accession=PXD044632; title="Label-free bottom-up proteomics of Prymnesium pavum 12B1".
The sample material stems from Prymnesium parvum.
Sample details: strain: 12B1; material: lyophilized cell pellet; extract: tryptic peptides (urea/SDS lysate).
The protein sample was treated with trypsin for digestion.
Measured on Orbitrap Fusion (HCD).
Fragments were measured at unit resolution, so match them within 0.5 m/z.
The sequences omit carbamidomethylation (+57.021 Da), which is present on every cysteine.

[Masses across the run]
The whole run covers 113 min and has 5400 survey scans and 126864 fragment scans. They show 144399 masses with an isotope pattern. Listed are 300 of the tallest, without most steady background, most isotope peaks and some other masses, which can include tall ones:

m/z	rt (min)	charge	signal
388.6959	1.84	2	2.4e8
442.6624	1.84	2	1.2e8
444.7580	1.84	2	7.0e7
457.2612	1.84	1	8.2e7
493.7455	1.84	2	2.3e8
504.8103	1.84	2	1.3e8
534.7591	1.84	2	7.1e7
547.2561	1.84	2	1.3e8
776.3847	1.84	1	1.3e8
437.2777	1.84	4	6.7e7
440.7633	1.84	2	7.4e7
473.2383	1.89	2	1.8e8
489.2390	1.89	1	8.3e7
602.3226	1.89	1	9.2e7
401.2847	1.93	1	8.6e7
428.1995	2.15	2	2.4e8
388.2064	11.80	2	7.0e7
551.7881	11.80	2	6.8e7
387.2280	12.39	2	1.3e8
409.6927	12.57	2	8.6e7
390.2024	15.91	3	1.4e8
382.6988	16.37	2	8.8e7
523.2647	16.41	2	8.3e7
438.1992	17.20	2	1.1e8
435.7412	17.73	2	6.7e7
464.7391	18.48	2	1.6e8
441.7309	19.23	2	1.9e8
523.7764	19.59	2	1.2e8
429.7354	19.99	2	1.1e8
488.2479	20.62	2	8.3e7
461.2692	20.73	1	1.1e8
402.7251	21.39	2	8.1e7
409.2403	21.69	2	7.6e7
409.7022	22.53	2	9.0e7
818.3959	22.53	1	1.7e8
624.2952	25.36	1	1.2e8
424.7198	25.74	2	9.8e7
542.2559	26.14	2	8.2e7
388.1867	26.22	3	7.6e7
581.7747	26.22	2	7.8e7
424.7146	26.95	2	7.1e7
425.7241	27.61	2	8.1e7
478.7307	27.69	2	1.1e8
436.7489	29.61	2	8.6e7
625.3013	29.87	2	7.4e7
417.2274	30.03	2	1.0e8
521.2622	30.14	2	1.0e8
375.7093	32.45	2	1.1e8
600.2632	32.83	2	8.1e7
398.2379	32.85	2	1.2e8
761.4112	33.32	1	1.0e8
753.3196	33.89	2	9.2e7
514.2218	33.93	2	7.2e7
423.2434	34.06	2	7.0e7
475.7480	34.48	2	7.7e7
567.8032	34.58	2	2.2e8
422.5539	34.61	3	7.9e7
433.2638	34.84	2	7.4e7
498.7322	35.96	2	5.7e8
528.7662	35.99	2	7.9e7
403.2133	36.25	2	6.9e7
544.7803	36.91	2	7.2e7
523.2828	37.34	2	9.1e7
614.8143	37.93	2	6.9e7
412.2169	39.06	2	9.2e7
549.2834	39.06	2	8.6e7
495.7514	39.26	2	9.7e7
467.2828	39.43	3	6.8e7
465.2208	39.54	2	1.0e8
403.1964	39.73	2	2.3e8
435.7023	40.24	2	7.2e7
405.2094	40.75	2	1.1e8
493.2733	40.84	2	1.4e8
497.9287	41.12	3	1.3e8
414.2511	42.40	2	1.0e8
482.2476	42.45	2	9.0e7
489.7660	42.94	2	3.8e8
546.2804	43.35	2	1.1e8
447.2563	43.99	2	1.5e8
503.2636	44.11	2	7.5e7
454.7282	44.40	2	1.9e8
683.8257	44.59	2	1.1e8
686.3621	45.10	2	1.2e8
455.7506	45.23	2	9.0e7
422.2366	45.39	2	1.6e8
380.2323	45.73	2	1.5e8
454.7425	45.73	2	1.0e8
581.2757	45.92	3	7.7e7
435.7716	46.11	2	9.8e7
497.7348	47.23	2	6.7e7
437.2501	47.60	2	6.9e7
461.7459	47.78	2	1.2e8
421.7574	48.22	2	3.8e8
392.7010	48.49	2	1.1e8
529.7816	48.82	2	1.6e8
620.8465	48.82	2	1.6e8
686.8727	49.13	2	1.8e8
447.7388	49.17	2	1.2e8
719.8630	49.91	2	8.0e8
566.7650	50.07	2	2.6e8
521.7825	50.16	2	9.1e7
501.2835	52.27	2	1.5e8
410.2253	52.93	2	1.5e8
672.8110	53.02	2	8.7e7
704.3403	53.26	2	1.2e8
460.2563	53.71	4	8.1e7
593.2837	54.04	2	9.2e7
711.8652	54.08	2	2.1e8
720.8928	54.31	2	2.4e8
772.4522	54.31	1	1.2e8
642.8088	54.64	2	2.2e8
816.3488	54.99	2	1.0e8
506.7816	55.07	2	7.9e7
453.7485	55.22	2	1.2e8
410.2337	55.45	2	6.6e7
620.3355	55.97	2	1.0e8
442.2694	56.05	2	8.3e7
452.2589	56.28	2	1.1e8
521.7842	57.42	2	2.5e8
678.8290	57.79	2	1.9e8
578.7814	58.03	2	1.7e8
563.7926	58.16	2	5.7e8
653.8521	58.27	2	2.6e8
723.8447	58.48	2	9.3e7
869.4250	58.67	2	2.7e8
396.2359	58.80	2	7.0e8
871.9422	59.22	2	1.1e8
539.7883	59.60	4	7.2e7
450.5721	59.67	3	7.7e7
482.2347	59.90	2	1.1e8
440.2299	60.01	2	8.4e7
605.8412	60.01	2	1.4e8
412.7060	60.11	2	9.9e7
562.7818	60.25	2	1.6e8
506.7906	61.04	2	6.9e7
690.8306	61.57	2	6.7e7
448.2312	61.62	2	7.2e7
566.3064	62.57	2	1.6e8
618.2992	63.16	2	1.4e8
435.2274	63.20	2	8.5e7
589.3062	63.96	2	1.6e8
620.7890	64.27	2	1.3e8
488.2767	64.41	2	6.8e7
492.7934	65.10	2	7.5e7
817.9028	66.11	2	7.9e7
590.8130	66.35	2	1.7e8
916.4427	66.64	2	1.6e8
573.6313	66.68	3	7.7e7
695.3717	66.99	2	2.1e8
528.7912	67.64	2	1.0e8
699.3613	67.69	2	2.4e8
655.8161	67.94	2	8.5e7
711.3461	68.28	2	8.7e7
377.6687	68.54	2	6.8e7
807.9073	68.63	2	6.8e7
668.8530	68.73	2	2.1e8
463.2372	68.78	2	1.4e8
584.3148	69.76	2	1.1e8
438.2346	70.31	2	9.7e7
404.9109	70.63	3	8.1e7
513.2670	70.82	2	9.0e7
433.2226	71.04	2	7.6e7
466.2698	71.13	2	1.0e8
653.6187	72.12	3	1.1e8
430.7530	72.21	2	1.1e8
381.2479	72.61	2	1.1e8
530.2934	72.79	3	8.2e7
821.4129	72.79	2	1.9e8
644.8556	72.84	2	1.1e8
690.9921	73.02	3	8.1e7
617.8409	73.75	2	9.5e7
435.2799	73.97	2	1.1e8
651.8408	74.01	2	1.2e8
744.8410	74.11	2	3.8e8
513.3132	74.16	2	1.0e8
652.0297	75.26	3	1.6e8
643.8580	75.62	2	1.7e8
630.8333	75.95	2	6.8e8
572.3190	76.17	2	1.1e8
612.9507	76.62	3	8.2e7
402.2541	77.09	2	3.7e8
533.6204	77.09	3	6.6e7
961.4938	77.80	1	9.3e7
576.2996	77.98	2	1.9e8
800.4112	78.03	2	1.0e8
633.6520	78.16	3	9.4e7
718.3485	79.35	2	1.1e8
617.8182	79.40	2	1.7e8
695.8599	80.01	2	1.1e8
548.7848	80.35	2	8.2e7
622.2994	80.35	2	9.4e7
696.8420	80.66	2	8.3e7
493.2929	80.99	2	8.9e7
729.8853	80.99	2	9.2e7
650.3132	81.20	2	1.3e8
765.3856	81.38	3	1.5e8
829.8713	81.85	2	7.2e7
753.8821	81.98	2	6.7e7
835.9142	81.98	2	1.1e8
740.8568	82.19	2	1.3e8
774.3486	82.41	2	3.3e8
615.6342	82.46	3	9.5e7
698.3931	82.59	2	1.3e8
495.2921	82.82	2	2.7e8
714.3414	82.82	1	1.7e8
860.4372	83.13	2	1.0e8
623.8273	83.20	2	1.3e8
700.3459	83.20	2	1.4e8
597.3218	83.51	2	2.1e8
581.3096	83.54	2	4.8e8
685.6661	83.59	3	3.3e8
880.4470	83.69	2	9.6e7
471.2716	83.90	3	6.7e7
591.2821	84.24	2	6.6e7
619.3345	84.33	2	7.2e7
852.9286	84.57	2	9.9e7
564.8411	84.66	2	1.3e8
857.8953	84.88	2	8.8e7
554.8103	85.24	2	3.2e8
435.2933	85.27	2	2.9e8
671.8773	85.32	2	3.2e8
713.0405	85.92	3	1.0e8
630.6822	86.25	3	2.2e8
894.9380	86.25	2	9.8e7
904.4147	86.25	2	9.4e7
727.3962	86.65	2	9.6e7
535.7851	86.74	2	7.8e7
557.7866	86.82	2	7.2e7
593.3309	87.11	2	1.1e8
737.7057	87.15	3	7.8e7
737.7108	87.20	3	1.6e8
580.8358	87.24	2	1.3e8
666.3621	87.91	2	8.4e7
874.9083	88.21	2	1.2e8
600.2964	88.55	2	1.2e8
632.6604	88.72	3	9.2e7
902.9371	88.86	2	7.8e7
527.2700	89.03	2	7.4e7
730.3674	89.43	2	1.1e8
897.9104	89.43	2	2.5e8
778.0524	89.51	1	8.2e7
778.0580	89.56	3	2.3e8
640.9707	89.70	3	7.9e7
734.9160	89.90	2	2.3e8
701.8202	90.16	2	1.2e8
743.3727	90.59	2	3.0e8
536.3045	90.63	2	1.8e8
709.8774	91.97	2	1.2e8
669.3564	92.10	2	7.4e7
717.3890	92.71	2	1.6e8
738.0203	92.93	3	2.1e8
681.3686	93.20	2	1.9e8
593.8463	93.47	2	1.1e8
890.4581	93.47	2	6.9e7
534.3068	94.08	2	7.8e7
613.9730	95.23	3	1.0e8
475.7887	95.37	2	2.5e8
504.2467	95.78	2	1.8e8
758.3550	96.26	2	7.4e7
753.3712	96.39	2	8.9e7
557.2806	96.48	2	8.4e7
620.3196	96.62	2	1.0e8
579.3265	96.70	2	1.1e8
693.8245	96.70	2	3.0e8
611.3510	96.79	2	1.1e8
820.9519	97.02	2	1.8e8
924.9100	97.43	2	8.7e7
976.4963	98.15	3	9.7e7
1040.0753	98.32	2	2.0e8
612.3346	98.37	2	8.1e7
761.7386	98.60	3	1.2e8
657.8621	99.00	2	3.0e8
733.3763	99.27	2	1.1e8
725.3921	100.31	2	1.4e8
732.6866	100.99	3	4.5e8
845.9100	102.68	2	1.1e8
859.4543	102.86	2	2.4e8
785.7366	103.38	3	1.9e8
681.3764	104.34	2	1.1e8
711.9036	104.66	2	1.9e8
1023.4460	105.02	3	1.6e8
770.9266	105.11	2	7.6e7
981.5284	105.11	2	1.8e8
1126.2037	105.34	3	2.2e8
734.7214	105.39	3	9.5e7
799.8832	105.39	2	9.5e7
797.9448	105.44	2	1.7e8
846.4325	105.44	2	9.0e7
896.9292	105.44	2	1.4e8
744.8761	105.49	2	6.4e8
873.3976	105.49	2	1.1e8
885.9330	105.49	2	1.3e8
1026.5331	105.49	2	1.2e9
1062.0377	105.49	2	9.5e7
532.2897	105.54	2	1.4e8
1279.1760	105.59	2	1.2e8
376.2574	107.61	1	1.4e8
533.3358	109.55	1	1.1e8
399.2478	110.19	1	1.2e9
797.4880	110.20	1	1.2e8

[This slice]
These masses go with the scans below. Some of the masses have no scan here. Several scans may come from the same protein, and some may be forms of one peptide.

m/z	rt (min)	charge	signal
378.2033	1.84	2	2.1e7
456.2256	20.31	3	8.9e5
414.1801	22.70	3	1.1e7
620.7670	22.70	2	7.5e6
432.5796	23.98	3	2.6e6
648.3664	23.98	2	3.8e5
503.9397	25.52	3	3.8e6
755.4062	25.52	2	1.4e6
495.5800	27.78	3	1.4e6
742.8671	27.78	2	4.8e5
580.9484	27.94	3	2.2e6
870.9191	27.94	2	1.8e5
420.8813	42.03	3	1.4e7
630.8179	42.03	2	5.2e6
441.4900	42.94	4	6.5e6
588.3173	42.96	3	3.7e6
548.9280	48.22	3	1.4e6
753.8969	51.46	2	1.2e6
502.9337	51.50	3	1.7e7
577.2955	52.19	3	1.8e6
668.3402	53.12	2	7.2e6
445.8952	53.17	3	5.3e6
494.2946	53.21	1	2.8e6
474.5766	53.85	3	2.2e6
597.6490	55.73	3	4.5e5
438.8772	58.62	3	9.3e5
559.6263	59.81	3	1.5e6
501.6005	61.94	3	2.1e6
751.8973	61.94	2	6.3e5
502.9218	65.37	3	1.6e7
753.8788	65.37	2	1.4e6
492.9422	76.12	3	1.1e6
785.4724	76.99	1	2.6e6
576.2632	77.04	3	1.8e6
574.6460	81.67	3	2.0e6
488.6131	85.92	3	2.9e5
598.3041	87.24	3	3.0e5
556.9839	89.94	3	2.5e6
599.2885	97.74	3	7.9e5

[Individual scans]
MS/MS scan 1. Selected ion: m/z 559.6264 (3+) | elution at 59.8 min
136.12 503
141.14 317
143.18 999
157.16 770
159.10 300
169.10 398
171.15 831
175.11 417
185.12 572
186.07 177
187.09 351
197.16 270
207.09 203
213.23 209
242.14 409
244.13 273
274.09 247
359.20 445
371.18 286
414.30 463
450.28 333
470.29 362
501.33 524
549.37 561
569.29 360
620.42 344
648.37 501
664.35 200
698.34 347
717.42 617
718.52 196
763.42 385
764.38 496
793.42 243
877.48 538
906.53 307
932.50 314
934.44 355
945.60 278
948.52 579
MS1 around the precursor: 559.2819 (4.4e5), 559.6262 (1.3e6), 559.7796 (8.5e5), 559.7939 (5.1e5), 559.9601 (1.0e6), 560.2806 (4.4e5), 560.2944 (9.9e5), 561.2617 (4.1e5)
Identified fragments:
136.12 → imm. Y
169.10 → a2
175.11 → y1
197.16 → b2
359.20 → y6(2+)
450.28 → y3
470.29 → b5
549.37 → y4
569.29 → b6
620.42 → y5
717.42 → y6
718.52 → y6 iso1
945.60 → y9
Best hit: VPSGEVYGGNPAVFKR - 0.99
Source protein: Gamma carbonic anhydrase (AB1Y20_008146, A0AB34IU48)

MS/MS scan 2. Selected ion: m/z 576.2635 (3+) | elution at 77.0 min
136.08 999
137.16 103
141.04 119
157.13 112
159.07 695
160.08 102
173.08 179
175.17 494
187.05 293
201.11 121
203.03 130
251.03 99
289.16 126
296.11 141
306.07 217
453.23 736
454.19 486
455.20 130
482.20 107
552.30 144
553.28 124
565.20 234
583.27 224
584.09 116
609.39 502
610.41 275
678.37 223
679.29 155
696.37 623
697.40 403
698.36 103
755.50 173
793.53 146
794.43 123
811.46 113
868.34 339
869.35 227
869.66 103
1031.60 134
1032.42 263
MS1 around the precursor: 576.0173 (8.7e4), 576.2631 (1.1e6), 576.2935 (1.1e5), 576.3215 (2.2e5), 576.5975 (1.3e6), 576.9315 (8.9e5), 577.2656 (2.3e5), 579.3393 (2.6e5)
Identified fragments:
136.08 → imm. Y
157.13 → y1-18
159.07 → a2
173.08 → b4(2+)
175.17 → y1
187.05 → b2
289.16 → y2-17
306.07 → y2
453.23 → y3
482.20 → b5
552.30 → y4
565.20 → b6-18
583.27 → b6
584.09 → b6 iso1
609.39 → y5
678.37 → b7-18 or y6-18
696.37 → y6 or b7
811.46 → y7
868.34 → y8
869.35 → y8 iso1
1031.60 → y9 or b10
Best hit: DATGHTIYGDSGVFMR - 0.99
Source protein: Phosphofructokinase domain-containing protein (AB1Y20_001010, A0AB34K6H5)

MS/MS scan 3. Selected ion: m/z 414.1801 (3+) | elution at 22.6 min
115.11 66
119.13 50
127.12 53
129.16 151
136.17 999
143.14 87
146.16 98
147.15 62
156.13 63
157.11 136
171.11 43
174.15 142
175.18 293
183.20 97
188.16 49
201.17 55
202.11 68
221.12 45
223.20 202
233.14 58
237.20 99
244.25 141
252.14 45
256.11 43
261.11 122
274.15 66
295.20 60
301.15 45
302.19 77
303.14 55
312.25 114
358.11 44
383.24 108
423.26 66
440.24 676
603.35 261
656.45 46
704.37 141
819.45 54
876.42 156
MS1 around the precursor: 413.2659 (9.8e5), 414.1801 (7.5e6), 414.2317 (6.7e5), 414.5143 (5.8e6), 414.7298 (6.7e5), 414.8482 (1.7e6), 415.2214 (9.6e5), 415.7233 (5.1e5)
Identified fragments:
136.17 → imm. Y
157.11 → y1-18
174.15 → a2
175.18 → y1
183.20 → b3(2+) or y3-18(2+)
202.11 → b2
295.20 → y2-17
302.19 → y5(2+)
312.25 → y2
383.24 → y3
423.26 → y4-17
440.24 → y4
603.35 → y5
704.37 → y6
819.45 → y7
876.42 → y8
Best hit: NSYGDTYGAHR - 0.99
Source protein: PseI/NeuA/B-like domain-containing protein (AB1Y20_020291, A0AB34JWN8)

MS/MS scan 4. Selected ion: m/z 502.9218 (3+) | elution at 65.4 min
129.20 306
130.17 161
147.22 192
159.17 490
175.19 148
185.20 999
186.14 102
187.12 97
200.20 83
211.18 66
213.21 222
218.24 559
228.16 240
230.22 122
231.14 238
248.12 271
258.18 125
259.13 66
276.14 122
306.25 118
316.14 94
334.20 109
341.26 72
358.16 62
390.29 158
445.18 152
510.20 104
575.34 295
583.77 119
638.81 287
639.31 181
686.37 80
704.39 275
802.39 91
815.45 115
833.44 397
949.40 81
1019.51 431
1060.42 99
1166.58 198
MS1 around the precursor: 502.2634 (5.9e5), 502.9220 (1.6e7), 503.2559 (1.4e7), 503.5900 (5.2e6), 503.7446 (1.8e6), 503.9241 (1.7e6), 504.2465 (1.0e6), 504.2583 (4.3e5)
Identified fragments:
129.20 → y1-18
147.22 → y1
159.17 → imm. W
185.20 → a2
200.20 → y2-18
213.21 → b2
218.24 → y2
316.14 → y3-17
341.26 → b3
390.29 → y4
510.20 → y9(2+)
575.34 → y6
583.77 → y10(2+)
638.81 → y11-18(2+)
686.37 → y7-18
704.39 → y7
815.45 → y8-18
833.44 → y8
1019.51 → y9
1166.58 → y10
Best hit: IVQFWEEGKGDAK - 0.99
Source protein: PseI/NeuA/B-like domain-containing protein (AB1Y20_020291, A0AB34JWN8)

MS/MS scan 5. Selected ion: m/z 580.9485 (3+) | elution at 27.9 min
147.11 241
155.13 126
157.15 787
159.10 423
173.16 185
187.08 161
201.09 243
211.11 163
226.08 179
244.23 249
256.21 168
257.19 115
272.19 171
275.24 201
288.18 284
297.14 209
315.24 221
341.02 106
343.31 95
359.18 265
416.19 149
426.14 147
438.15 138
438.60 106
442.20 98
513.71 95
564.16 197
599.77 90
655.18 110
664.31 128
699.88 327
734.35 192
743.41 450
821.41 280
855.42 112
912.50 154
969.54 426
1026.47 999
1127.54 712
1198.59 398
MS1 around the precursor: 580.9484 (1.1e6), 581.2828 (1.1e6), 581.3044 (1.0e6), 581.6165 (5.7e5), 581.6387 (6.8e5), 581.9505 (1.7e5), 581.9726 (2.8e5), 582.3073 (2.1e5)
Identified fragments:
147.11 → y1
157.15 → b2
256.21 → b3
272.19 → b6(2+)
275.24 → y2
315.24 → a4
343.31 → b4
438.15 → y3
513.71 → y10(2+)
564.16 → y11(2+)
599.77 → y12(2+)
664.31 → y13(2+) or y5-17
699.88 → y14(2+)
743.41 → y15(2+)
821.41 → y17(2+)
855.42 → y7
912.50 → y8
969.54 → y9
1026.47 → y10
1127.54 → y11
1198.59 → y12
Best hit: VGVSAEATGGGSSNEYKK - 0.99
Source protein: cGMP-dependent protein kinase (AB1Y20_009319, A0AB34K408)

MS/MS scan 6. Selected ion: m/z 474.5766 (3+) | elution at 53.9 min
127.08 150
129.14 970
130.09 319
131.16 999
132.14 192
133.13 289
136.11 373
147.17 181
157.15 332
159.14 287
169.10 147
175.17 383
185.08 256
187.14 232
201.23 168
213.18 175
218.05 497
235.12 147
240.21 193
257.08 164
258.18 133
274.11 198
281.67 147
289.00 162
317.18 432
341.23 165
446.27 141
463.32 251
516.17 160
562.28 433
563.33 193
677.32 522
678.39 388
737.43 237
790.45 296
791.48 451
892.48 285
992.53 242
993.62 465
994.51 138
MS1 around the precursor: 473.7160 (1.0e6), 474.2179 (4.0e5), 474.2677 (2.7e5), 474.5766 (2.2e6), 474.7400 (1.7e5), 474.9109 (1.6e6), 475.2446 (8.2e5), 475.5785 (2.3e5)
Identified fragments:
129.14 → y1-18
147.17 → y1
157.15 → a2
185.08 → b2
235.12 → b4(2+)
281.67 → y6(2+)
341.23 → b3
516.17 → b9(2+)
562.28 → y6
563.33 → y6 iso1
677.32 → y7
Best hit: ALRKM[Oxidation]QDDGSGVK with an M+1 precursor - 0.90

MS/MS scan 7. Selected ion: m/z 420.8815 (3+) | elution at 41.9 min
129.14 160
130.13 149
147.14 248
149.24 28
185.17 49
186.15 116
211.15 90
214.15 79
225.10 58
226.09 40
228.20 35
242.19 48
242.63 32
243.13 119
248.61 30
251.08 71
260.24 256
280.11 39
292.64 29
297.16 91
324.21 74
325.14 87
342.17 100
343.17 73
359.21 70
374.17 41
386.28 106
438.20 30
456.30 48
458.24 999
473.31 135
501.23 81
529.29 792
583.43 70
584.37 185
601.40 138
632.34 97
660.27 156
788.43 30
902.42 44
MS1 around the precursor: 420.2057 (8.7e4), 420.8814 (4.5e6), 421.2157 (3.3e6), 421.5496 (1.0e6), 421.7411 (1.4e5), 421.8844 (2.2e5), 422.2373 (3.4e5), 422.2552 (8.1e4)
Identified fragments:
129.14 → y1-18
147.14 → y1
211.15 → b2-17
228.20 → b2
242.19 → y2-18
243.13 → y2-17
260.24 → y2
325.14 → b3-18
342.17 → y3-17
359.21 → y3
456.30 → y4-17
458.24 → b4
473.31 → y4
501.23 → b9(2+)
529.29 → b5
584.37 → y5-17
601.40 → y5
632.34 → a6
660.27 → b6
788.43 → b7
902.42 → b8
Best hit: ARDDAMQNVLK - 0.99
Source protein: V-type proton ATPase subunit E (AB1Y20_000141, A0AB34K799)

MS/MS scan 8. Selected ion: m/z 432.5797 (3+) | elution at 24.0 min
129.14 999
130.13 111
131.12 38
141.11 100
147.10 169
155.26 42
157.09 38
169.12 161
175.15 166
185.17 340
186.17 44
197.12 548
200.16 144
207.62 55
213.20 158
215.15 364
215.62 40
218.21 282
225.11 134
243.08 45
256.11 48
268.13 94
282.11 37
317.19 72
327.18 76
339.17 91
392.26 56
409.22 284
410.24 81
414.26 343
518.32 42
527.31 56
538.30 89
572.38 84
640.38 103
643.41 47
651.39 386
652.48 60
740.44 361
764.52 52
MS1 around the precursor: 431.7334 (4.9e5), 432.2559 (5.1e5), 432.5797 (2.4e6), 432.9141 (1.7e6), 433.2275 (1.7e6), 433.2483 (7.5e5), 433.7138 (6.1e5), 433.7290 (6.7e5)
Identified fragments:
129.14 → y1-18
147.10 → y1
200.16 → y2-18
207.62 → y4(2+)
215.15 → a2
218.21 → y2
225.11 → b2-18
282.11 → b3-18
317.19 → y3
339.17 → b4-18
414.26 → y4
518.32 → y12-18(2+)
527.31 → y12(2+)
538.30 → b6-18
572.38 → y6
643.41 → y7
740.44 → y8
Best hit: ELGGAKPASAPVAK - 0.99
Source protein: Uncharacterized protein (AB1Y20_006965, A0AB34J1V7)

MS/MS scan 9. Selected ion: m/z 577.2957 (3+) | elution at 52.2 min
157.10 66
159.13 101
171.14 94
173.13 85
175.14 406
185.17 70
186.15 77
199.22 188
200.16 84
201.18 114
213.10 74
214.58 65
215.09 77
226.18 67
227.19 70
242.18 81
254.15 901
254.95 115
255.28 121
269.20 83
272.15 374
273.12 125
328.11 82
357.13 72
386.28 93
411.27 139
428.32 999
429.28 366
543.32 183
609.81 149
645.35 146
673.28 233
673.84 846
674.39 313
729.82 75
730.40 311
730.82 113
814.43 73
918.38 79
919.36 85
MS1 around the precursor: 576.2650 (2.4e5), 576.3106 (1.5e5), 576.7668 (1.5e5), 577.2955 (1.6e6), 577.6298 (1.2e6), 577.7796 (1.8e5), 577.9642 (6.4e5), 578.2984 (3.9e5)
Identified fragments:
157.10 → y1-18
159.13 → b2
175.14 → y1
214.58 → y3(2+)
254.15 → b3-18
272.15 → b3
411.27 → y3-17
428.32 → y3
429.28 → y3 iso1
543.32 → y4
673.28 → y14(2+)
729.82 → y15(2+)
Best hit: ASLLGAGAASTATDDPRR - 0.90
Source protein: Rho GDP-dissociation inhibitor (AB1Y20_002617, A0AB34J9T0)

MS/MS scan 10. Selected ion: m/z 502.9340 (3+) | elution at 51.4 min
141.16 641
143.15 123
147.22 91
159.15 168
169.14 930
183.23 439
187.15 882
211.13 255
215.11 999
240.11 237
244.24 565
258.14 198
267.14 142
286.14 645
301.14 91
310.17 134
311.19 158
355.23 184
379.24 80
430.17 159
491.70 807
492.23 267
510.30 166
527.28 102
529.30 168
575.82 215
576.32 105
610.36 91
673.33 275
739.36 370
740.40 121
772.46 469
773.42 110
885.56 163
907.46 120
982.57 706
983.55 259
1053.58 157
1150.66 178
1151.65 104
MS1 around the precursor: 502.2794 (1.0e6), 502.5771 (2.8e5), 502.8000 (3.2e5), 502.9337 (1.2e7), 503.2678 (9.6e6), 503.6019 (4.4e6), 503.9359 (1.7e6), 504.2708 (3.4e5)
Identified fragments:
147.22 → y1
187.15 → a2
215.11 → b2
244.24 → y2
258.14 → a3
286.14 → b3
355.23 → y3-18
491.70 → y8(2+)
510.30 → y4
527.28 → y9(2+)
575.82 → y10(2+)
673.33 → y5
772.46 → y6
773.42 → y6 iso1
885.56 → y7
982.57 → y8
983.55 → y8 iso1
1053.58 → y9
1150.66 → y10
1151.65 → y10 iso1
Best hit: VDAAPAPIVYHEPK - 0.99
Source protein: PseI/NeuA/B-like domain-containing protein (AB1Y20_020291, A0AB34JWN8)

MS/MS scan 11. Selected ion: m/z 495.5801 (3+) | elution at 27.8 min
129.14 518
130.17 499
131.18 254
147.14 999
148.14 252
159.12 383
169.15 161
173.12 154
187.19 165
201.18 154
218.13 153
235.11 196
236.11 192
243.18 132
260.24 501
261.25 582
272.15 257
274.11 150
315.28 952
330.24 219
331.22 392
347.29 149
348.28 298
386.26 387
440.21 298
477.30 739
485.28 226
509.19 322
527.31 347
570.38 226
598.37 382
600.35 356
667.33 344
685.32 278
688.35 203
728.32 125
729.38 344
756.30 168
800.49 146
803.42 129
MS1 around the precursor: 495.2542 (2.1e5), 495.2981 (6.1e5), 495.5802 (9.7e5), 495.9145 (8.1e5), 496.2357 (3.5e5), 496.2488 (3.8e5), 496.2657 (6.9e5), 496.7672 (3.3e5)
Identified fragments:
129.14 → a1 or y1-18
147.14 → y1
201.18 → y2-17
218.13 → y2
243.18 → y5(2+)
272.15 → b2
315.28 → y3
386.26 → y4
440.21 → b4
485.28 → y5
527.31 → b5
598.37 → b6
600.35 → y6
685.32 → b7
729.38 → y7
756.30 → b8
800.49 → y8
Best hit: RDPASASAEDVAPAK - 0.99
Source protein: Uncharacterized protein (AB1Y20_015074, A0AB34K0B6)

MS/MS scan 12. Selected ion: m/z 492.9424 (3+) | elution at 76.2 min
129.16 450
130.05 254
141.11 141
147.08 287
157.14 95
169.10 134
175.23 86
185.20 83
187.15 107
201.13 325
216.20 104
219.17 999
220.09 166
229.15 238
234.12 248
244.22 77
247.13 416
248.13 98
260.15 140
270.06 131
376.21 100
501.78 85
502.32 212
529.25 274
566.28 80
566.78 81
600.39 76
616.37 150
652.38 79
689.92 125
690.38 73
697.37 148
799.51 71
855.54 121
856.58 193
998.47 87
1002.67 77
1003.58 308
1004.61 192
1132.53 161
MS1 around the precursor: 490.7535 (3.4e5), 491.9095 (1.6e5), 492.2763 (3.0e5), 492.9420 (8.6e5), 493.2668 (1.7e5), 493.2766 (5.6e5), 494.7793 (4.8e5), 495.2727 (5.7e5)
Identified fragments:
129.16 → y1-18
147.08 → y1
216.20 → y2-18
219.17 → a2
229.15 → b2-18
234.12 → y2
247.13 → b2
501.78 → y9(2+)
566.78 → y10(2+)
855.54 → y8
1002.67 → y9
Best hit: VFVEFGPRPTLSK - 0.99
Source protein: Uncharacterized protein (AB1Y20_006965, A0AB34J1V7)

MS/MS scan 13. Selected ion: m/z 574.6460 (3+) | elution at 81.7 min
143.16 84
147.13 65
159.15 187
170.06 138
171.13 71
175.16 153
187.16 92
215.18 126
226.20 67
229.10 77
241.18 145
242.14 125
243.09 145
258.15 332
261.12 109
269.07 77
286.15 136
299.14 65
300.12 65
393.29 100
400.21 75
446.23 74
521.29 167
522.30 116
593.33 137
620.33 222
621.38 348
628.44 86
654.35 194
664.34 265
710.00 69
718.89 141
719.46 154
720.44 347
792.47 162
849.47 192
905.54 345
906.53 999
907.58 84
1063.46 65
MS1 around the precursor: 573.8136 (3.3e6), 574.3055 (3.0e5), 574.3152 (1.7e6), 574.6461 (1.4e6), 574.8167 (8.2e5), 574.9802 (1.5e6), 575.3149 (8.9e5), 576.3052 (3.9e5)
Identified fragments:
147.13 → y1
261.12 → y7(3+)
269.07 → b5(2+)
393.29 → b3
593.33 → y10(2+) or y5-17
664.34 → b12(2+)
Best hit: HRVSGELYAVKSFTK - 0.35; alternatively LQFGGGRTLYGTINPK - 0.05
Another sequence also explains some of the peaks.
Source protein: cGMP-dependent protein kinase (AB1Y20_006698, A0AB34J133), if the peptide is right

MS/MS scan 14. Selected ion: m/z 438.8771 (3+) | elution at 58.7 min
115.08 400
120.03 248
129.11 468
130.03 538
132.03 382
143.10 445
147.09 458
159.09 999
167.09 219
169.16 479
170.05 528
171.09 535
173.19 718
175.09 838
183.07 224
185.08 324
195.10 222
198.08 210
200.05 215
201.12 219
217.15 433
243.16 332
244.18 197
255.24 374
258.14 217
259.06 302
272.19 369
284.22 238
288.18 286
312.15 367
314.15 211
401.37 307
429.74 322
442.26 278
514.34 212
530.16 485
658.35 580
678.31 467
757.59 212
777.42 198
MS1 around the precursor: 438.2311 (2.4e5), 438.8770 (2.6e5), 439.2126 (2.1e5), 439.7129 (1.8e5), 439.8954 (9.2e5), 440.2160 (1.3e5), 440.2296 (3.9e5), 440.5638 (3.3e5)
Identified fragments:
159.09 → imm. W
175.09 → y1
272.19 → a2
312.15 → y2
530.16 → y4
658.35 → y5
757.59 → y6
Best hit: WIEEVQSMHR - 0.99
Source protein: Uncharacterized protein (AB1Y20_006965, A0AB34J1V7)

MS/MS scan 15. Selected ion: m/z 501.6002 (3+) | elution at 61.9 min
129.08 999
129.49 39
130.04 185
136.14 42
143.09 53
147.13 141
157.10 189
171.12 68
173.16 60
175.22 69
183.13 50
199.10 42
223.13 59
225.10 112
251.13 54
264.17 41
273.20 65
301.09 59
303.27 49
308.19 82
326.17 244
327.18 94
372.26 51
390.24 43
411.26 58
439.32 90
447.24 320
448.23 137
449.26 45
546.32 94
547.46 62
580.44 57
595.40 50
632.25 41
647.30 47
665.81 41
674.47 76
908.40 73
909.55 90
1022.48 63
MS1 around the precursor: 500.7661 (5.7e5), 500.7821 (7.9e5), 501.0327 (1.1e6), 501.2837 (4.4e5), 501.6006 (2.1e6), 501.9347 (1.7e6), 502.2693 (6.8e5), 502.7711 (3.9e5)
Identified fragments:
129.08 → a2 or y1-18
147.13 → y1
157.10 → b2
303.27 → y3
390.24 → y4
447.24 → y5
546.32 → y6
595.40 → b6
647.30 → y7
908.40 → y9
Best hit: GVTSHIFNTVGSGVK - 0.99
Source protein: Protochlorophyllide reductase (AB1Y20_001813, A0AB34KCA2)

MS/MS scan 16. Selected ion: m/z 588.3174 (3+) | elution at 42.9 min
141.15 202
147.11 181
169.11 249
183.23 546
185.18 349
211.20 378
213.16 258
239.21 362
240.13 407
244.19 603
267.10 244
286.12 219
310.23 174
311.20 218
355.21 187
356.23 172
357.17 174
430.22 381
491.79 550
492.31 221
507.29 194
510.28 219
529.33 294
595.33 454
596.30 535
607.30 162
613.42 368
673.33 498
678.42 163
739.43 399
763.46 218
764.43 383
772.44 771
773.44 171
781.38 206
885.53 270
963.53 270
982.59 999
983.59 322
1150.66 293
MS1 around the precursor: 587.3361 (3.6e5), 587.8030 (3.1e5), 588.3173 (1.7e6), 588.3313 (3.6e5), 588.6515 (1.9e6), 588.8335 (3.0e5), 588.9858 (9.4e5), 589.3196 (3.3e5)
Against scan 10, this peptide measures about 256.15 Da heavier. Shared peaks include scan 10's y2, y4, y5, y6, y7, y8, y8(2+) and y10.
Identified fragments:
147.11 → y1
239.21 → b2-18
240.13 → b2-17
244.19 → y2
355.21 → y3-18
491.79 → y8(2+)
507.29 → b14(3+)
510.28 → y4
595.33 → b6-18
596.30 → b6-17
613.42 → b6
673.33 → y5
763.46 → b8-18
772.44 → y6
773.44 → y6 iso1
781.38 → b8
885.53 → y7
982.59 → y8
983.59 → y8 iso1
1150.66 → y10
Best hit: QKVDAAPAPIVYHEPK - 0.99
Source protein: PseI/NeuA/B-like domain-containing protein (AB1Y20_020291, A0AB34JWN8)

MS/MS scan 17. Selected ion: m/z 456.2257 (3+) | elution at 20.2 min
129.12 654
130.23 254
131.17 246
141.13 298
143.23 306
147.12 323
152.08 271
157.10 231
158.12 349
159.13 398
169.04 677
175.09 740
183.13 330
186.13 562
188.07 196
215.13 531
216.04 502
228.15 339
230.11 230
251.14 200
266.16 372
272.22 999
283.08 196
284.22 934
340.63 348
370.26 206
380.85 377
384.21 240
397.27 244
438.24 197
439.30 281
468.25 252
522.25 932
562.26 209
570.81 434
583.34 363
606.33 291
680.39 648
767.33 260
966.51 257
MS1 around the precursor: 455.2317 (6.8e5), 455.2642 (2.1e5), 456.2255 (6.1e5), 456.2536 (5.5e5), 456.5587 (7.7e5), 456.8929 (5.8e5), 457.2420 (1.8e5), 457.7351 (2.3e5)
Identified fragments:
129.12 → y1-18
147.12 → y1
158.12 → a2
169.04 → b2-17
186.13 → b2
266.16 → y2-18
272.22 → a3
283.08 → b3-17
284.22 → y2
384.21 → y7(2+) or b4-17
397.27 → y3
468.25 → y4
583.34 → y5
680.39 → y6
767.33 → y7
966.51 → y10
Best hit: GQNTGAASPDALHK - 0.99
Source protein: 1,3-beta-glucan synthase (AB1Y20_002045, A0AB34J7X6)

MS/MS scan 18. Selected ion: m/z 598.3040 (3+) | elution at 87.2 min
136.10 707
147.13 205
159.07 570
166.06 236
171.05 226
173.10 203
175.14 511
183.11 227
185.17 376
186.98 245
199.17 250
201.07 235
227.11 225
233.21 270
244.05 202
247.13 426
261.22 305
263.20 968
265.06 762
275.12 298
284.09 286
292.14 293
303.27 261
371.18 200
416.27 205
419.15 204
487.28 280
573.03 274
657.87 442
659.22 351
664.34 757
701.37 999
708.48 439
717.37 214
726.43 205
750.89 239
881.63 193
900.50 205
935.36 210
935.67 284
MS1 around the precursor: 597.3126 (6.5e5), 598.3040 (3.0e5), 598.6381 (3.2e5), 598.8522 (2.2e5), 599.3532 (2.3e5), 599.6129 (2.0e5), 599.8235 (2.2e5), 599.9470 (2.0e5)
Identified fragments:
136.10 → imm. Y
175.14 → y1
265.06 → a2
275.12 → b2-18
303.27 → y2
416.27 → y3
573.03 → y9(2+)
657.87 → y11(2+)
659.22 → y5
701.37 → y12(2+)
750.89 → y13(2+)
900.50 → y7
Best hit: EYVSGLEDQIKDLQR - 0.99
Source protein: BZIP domain-containing protein (AB1Y20_007769, A0AB34IST7)

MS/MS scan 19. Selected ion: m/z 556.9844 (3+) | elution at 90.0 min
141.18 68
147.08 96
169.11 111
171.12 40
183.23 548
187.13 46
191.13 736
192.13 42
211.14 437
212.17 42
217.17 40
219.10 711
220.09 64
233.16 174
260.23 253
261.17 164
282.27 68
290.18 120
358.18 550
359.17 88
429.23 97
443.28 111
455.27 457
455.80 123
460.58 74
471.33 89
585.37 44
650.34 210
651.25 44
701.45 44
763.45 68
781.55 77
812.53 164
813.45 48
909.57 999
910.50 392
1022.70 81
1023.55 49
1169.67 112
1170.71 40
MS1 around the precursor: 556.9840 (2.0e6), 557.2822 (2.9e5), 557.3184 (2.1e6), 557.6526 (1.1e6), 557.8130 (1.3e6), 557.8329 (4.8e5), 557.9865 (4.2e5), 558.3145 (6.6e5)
Identified fragments:
147.08 → y1
191.13 → a2
219.10 → b2
260.23 → y2
290.18 → b3
358.18 → y6(2+) or y3-17
429.23 → b8(2+)
455.27 → y8(2+)
585.37 → y10(2+)
812.53 → y7
813.45 → y7 iso1
909.57 → y8
910.50 → y8 iso1
1022.70 → y9
1169.67 → y10
1170.71 → y10 iso1
Best hit: AFAPIFIPPSRPDLK - 0.99
Source protein: Uncharacterized protein (AB1Y20_015074, A0AB34K0B6)

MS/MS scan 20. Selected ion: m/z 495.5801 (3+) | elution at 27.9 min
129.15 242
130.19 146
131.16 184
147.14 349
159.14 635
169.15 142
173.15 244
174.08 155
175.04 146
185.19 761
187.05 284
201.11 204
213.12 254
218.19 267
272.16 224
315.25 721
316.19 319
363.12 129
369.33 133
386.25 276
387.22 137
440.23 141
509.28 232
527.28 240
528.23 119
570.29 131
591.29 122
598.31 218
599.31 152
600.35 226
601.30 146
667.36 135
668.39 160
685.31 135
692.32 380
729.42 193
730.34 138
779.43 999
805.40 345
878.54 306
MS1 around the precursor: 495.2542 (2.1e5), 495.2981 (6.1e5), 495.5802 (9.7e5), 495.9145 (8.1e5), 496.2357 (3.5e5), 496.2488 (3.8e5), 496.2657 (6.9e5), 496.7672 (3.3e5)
Same precursor as scan 11 and at about the same time. Shared peaks include that scan's b6, b7, y1, y2, y3, y4, y6 and y7.
Identified fragments:
129.15 → a1 or y1-18
147.14 → y1
185.19 → b3(2+)
201.11 → y2-17
218.19 → y2
272.16 → b2
315.25 → y3
369.33 → b3 or y4-17
386.25 → y4
440.23 → b4
509.28 → b5-18
527.28 → b5
570.29 → a6
598.31 → b6
600.35 → y6
667.36 → b7-18
685.31 → b7
729.42 → y7
Best hit: RDPASASAEDVAPAK - 0.99
Source protein: Uncharacterized protein (AB1Y20_015074, A0AB34K0B6)

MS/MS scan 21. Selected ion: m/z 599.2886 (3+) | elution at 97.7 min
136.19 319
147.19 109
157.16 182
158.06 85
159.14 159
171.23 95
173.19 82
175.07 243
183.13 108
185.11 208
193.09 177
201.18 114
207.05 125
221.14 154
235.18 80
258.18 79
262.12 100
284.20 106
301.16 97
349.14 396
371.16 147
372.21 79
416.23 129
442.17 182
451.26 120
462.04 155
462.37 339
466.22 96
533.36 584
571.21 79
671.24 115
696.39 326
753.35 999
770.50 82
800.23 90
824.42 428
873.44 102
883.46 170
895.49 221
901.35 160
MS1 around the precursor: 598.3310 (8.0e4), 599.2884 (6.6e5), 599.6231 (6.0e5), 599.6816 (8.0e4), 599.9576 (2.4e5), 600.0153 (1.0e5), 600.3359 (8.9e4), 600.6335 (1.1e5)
Identified fragments:
136.19 → imm. Y
157.16 → a2 or y1-18
159.14 → imm. W
175.07 → y1
185.11 → b2
258.18 → y5-18(2+)
262.12 → y2
349.14 → y3
371.16 → b3
442.17 → b8-18(2+)
451.26 → b8(2+)
462.37 → y4
533.36 → y5
671.24 → b6
696.39 → y6
753.35 → y7
800.23 → b7
824.42 → y8
895.49 → y9
901.35 → b8
Best hit: IAWNDAETAAGYALSSR - 0.99
Source protein: Propionyl-CoA carboxylase alpha chain, mitochondrial (AB1Y20_020097, A0AB34JU76)

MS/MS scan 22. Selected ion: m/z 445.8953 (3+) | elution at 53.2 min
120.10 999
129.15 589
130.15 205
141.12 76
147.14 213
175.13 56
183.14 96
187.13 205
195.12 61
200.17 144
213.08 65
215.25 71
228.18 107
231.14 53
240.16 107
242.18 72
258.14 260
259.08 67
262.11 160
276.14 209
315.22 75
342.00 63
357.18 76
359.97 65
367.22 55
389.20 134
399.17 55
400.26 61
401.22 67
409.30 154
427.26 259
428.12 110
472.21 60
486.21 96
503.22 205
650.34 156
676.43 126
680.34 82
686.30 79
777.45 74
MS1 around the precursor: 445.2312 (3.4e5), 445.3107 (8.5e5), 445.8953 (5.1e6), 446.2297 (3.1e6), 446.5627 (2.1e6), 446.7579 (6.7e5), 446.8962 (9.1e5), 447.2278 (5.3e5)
Identified fragments:
120.10 → imm. F
129.15 → y1-18
147.14 → y1
195.12 → y3(2+)
242.18 → b2
258.14 → y2-18
276.14 → y2
389.20 → y3
400.26 → a4
486.21 → y4-17
503.22 → y4
650.34 → y5
686.30 → b6
Best hit: LKADEEFNIEK - 0.99
Source protein: V-type proton ATPase subunit E (AB1Y20_000141, A0AB34K799)

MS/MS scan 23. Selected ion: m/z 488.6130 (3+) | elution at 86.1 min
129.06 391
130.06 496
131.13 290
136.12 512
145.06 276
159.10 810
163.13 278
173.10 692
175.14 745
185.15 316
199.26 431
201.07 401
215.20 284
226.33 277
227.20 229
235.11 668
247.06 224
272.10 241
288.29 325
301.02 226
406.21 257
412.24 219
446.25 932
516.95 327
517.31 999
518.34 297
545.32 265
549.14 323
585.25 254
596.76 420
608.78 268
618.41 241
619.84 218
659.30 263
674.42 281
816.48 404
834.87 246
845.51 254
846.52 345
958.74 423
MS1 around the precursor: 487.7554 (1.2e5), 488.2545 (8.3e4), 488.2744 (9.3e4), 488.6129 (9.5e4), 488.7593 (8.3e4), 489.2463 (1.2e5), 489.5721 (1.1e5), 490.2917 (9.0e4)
Identified fragments:
159.10 → b2
175.14 → y1
272.10 → b3
288.29 → y2
446.25 → y4
517.31 → y5
518.34 → y5 iso1
596.76 → y12(2+)
845.51 → y9
Best hit: ASLPHIGASLASALR - 0.99
Source protein: Uncharacterized protein (AB1Y20_005363, A0AB34J6A7)

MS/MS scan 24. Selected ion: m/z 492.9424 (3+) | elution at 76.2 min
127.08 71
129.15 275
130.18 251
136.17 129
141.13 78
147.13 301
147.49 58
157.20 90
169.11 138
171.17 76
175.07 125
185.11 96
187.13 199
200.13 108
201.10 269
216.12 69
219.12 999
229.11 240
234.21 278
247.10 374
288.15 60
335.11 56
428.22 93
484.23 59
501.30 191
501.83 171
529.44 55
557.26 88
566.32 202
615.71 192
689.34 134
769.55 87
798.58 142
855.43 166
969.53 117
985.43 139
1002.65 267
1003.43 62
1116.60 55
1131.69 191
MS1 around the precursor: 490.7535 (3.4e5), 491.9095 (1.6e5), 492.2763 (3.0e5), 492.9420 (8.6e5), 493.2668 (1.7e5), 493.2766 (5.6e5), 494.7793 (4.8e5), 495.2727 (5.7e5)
The same precursor as scan 12 and at about the same time. The peaks in common include scan 12's b2, y1, y2, y8, y9 and y9(2+).
Identified fragments:
129.15 → y1-18
147.13 → y1
216.12 → y2-18
219.12 → a2
234.21 → y2
247.10 → b2
335.11 → y9(3+)
428.22 → y8(2+)
501.83 → y9(2+)
615.71 → y11(2+)
689.34 → y12(2+)
798.58 → y7
855.43 → y8
1002.65 → y9
1131.69 → y10
Best hit: VFVEFGPRPTLSK - 0.99
Source protein: Uncharacterized protein (AB1Y20_006965, A0AB34J1V7)

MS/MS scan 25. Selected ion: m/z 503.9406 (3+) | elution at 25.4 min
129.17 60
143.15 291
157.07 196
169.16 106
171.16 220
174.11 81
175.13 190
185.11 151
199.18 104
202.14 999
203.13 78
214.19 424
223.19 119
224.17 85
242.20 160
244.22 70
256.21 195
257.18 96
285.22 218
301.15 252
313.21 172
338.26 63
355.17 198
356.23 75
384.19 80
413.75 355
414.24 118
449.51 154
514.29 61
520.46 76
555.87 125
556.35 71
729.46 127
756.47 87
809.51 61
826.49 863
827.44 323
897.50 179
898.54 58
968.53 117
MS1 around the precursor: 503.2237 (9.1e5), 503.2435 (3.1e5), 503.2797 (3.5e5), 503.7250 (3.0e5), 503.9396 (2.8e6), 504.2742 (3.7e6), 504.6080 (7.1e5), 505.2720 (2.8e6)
Identified fragments:
129.17 → y1-18
174.11 → a2
185.11 → b2-17
202.14 → b2
244.22 → y2
301.15 → b3
413.75 → y7(2+)
449.51 → y8(2+)
514.29 → y4
520.46 → y10(2+)
555.87 → y11(2+) or b12(2+)
729.46 → y6
809.51 → y7-17
826.49 → y7
827.44 → y7 iso1
897.50 → y8
898.54 → y8 iso1
968.53 → y9
Best hit: SNVVAAAAPSQNRPK - 0.99
Source protein: cGMP-dependent protein kinase (AB1Y20_020340, A0AB34JUU7)

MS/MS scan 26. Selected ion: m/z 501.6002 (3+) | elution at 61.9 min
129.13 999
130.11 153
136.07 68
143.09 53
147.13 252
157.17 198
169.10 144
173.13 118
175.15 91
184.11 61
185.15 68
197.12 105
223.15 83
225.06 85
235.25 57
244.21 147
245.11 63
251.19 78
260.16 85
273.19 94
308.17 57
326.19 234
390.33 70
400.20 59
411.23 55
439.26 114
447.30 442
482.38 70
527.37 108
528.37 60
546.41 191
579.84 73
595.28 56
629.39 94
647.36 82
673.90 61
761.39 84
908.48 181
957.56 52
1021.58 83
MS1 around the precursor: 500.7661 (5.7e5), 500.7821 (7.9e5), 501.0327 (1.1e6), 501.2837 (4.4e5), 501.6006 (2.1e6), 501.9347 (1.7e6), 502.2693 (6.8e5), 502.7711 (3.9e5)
Same precursor as scan 15 and at about the same time. Recurring here: that scan's b2, b6, y1, y4, y5, y6, y7 and y9.
Identified fragments:
129.13 → a2 or y1-18
147.13 → y1
157.17 → b2
173.13 → b4(2+)
390.33 → y4
447.30 → y5
482.38 → b5
546.41 → y6
579.84 → y11(2+)
595.28 → b6
629.39 → b13(2+) or y7-18
647.36 → y7
673.90 → y13(2+)
761.39 → y8
908.48 → y9
957.56 → b9
1021.58 → y10
Best hit: GVTSHIFNTVGSGVK - 0.98
Source protein: Protochlorophyllide reductase (AB1Y20_001813, A0AB34KCA2)

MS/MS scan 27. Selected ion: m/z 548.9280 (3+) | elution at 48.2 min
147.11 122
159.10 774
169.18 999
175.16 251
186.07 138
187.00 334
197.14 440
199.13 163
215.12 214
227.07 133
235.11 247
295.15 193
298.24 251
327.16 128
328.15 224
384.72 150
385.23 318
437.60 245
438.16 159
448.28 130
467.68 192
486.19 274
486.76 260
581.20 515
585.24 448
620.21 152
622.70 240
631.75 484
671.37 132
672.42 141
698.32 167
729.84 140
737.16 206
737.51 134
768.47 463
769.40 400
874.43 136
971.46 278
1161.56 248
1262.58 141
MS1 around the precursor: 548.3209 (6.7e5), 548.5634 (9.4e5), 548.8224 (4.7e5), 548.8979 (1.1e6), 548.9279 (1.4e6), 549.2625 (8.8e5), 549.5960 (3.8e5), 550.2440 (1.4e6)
Identified fragments:
159.10 → a2
169.18 → b2-18
175.16 → y1
187.00 → b2
581.20 → y9(2+) or b6
585.24 → y4
631.75 → y10(2+)
672.42 → y11-18(2+)
698.32 → y5
729.84 → y12(2+)
1161.56 → y9
1262.58 → y10
Best hit: SVPVTPNDHIYCSR - 0.99
Source protein: Phosphofructokinase domain-containing protein (AB1Y20_001010, A0AB34K6H5)

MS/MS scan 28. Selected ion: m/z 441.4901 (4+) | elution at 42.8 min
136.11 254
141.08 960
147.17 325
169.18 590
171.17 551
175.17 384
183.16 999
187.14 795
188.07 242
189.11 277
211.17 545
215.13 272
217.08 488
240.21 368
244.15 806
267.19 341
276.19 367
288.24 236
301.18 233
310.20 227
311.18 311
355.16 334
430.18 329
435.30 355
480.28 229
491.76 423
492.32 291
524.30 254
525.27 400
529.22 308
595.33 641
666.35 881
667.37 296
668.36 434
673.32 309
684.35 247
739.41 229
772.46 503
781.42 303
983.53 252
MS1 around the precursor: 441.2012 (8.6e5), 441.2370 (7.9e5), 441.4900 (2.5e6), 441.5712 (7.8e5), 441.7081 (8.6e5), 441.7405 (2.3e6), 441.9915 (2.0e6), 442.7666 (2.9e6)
Same neutral mass as scan 16, in a different charge state and at about the same time. Shared peaks include that scan's b8, y1, y2, y5, y6 and y8(2+).
Identified fragments:
136.11 → imm. Y
147.17 → y1
187.14 → y3(2+)
244.15 → y2
491.76 → y8(2+)
524.30 → b5-18
595.33 → b6-18
673.32 → y5
772.46 → y6
781.42 → b8
Best hit: QKVDAAPAPIVYHEPK - 0.90
Source protein: PseI/NeuA/B-like domain-containing protein (AB1Y20_020291, A0AB34JWN8)

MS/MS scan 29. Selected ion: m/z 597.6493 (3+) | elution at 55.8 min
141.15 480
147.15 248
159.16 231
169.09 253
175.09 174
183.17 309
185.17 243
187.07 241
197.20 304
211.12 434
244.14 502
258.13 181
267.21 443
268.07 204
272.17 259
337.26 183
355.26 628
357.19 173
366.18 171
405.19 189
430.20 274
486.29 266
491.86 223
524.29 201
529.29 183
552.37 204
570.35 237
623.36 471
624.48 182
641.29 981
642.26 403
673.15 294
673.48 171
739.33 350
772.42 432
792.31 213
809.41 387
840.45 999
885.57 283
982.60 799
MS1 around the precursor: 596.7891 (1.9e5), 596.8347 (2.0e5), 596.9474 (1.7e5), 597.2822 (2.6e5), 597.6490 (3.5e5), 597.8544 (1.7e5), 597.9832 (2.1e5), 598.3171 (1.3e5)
Relative to scan 28, the neutral mass is about 27.99 Da heavier. Recurring here: scan 28's y1, y2, y3(2+), y5, y6 and y8(2+). Moved by the same mass: that scan's b8 to 809.41.
Identified fragments:
147.15 → y1
187.07 → y3(2+)
244.14 → y2
267.21 → b2-18
337.26 → y5(2+)
355.26 → y3-18
366.18 → b3-18
405.19 → b8(2+)
491.86 → y8(2+)
552.37 → b5-18
570.35 → b5
623.36 → b6-18
624.48 → b6-18 iso1
641.29 → b6 or b12(2+)
673.48 → y5
772.42 → y6
809.41 → b8
885.57 → y7
982.60 → y8
Best hit: [Formyl]-QKVDAAPAPIVYHEPK - 0.90
Source protein: PseI/NeuA/B-like domain-containing protein (AB1Y20_020291, A0AB34JWN8)

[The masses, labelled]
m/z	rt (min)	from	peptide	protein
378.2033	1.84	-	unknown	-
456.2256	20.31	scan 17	GQNTGAASPDALHK	1,3-beta-glucan synthase (A0AB34J7X6)
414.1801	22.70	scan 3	NSYGDTYGAHR	PseI/NeuA/B-like domain-containing protein (A0AB34JWN8)
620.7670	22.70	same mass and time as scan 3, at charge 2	NSYGDTYGAHR	PseI/NeuA/B-like domain-containing protein (A0AB34JWN8)
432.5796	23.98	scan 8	ELGGAKPASAPVAK	Uncharacterized protein (A0AB34J1V7)
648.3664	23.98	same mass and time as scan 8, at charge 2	ELGGAKPASAPVAK	Uncharacterized protein (A0AB34J1V7)
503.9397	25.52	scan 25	SNVVAAAAPSQNRPK	cGMP-dependent protein kinase (A0AB34JUU7)
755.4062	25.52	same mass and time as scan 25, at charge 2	SNVVAAAAPSQNRPK	cGMP-dependent protein kinase (A0AB34JUU7)
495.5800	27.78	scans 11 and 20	RDPASASAEDVAPAK	Uncharacterized protein (A0AB34K0B6)
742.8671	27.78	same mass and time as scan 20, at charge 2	RDPASASAEDVAPAK	Uncharacterized protein (A0AB34K0B6)
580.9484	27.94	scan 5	VGVSAEATGGGSSNEYKK	cGMP-dependent protein kinase (A0AB34K408)
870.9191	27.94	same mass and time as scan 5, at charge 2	VGVSAEATGGGSSNEYKK	cGMP-dependent protein kinase (A0AB34K408)
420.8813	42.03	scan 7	ARDDAMQNVLK	V-type proton ATPase subunit E (A0AB34K799)
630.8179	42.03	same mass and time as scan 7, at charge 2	ARDDAMQNVLK	V-type proton ATPase subunit E (A0AB34K799)
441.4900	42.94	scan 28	QKVDAAPAPIVYHEPK	PseI/NeuA/B-like domain-containing protein (A0AB34JWN8)
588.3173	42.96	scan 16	QKVDAAPAPIVYHEPK	PseI/NeuA/B-like domain-containing protein (A0AB34JWN8)
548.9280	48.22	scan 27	SVPVTPNDHIYCSR	Phosphofructokinase domain-containing protein (A0AB34K6H5)
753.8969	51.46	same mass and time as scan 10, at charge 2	VDAAPAPIVYHEPK	PseI/NeuA/B-like domain-containing protein (A0AB34JWN8)
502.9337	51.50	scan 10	VDAAPAPIVYHEPK	PseI/NeuA/B-like domain-containing protein (A0AB34JWN8)
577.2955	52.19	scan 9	ASLLGAGAASTATDDPRR	Rho GDP-dissociation inhibitor (A0AB34J9T0)
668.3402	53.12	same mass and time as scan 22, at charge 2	LKADEEFNIEK	V-type proton ATPase subunit E (A0AB34K799)
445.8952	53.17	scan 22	LKADEEFNIEK	V-type proton ATPase subunit E (A0AB34K799)
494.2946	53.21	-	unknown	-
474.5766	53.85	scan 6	ALRKM[Oxidation]QDDGSGVK with an M+1 precursor	-
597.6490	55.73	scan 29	[Formyl]-QKVDAAPAPIVYHEPK	PseI/NeuA/B-like domain-containing protein (A0AB34JWN8)
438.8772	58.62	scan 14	WIEEVQSMHR	Uncharacterized protein (A0AB34J1V7)
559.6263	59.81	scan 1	VPSGEVYGGNPAVFKR	Gamma carbonic anhydrase (A0AB34IU48)
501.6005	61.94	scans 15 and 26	GVTSHIFNTVGSGVK	Protochlorophyllide reductase (A0AB34KCA2)
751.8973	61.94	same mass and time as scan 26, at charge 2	GVTSHIFNTVGSGVK	Protochlorophyllide reductase (A0AB34KCA2)
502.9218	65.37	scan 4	IVQFWEEGKGDAK	PseI/NeuA/B-like domain-containing protein (A0AB34JWN8)
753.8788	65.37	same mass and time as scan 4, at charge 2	IVQFWEEGKGDAK	PseI/NeuA/B-like domain-containing protein (A0AB34JWN8)
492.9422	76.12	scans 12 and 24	VFVEFGPRPTLSK	Uncharacterized protein (A0AB34J1V7)
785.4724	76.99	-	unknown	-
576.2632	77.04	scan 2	DATGHTIYGDSGVFMR	Phosphofructokinase domain-containing protein (A0AB34K6H5)
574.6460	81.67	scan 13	HRVSGELYAVKSFTK (only a guess)	cGMP-dependent protein kinase (A0AB34J133), if the peptide is right
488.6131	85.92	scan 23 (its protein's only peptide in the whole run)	ASLPHIGASLASALR	Uncharacterized protein (A0AB34J6A7) (rests on one peptide)
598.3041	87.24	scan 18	EYVSGLEDQIKDLQR	BZIP domain-containing protein (A0AB34IST7)
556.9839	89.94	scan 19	AFAPIFIPPSRPDLK	Uncharacterized protein (A0AB34K0B6)
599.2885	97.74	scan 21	IAWNDAETAAGYALSSR	Propionyl-CoA carboxylase alpha chain, mitochondrial (A0AB34JU76)

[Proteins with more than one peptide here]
- Scans 2 and 27: 2 peptides of Phosphofructokinase domain-containing protein (AB1Y20_001010, A0AB34K6H5). These scans cover residues 469-484 and 509-522 of its 590 residues.
- Scans 3, 4, 10, 16, 28 and 29: 4 peptides of PseI/NeuA/B-like domain-containing protein (AB1Y20_020291, A0AB34JWN8). These scans cover residues 6-21, 77-87 and 171-183 of its 312 residues.
- Scans 7 and 22: 2 peptides of V-type proton ATPase subunit E (AB1Y20_000141, A0AB34K799). These scans cover residues 30-40 and 84-94 of its 220 residues.
- Scans 8, 12, 14 and 24: 3 peptides of Uncharacterized protein (AB1Y20_006965, A0AB34J1V7). These scans cover residues 951-960, 965-977 and 1694-1707 of its 2586 residues.
- Scans 11, 19 and 20: 2 peptides of Uncharacterized protein (AB1Y20_015074, A0AB34K0B6). These scans cover residues 179-193 and 246-260 of its 385 residues.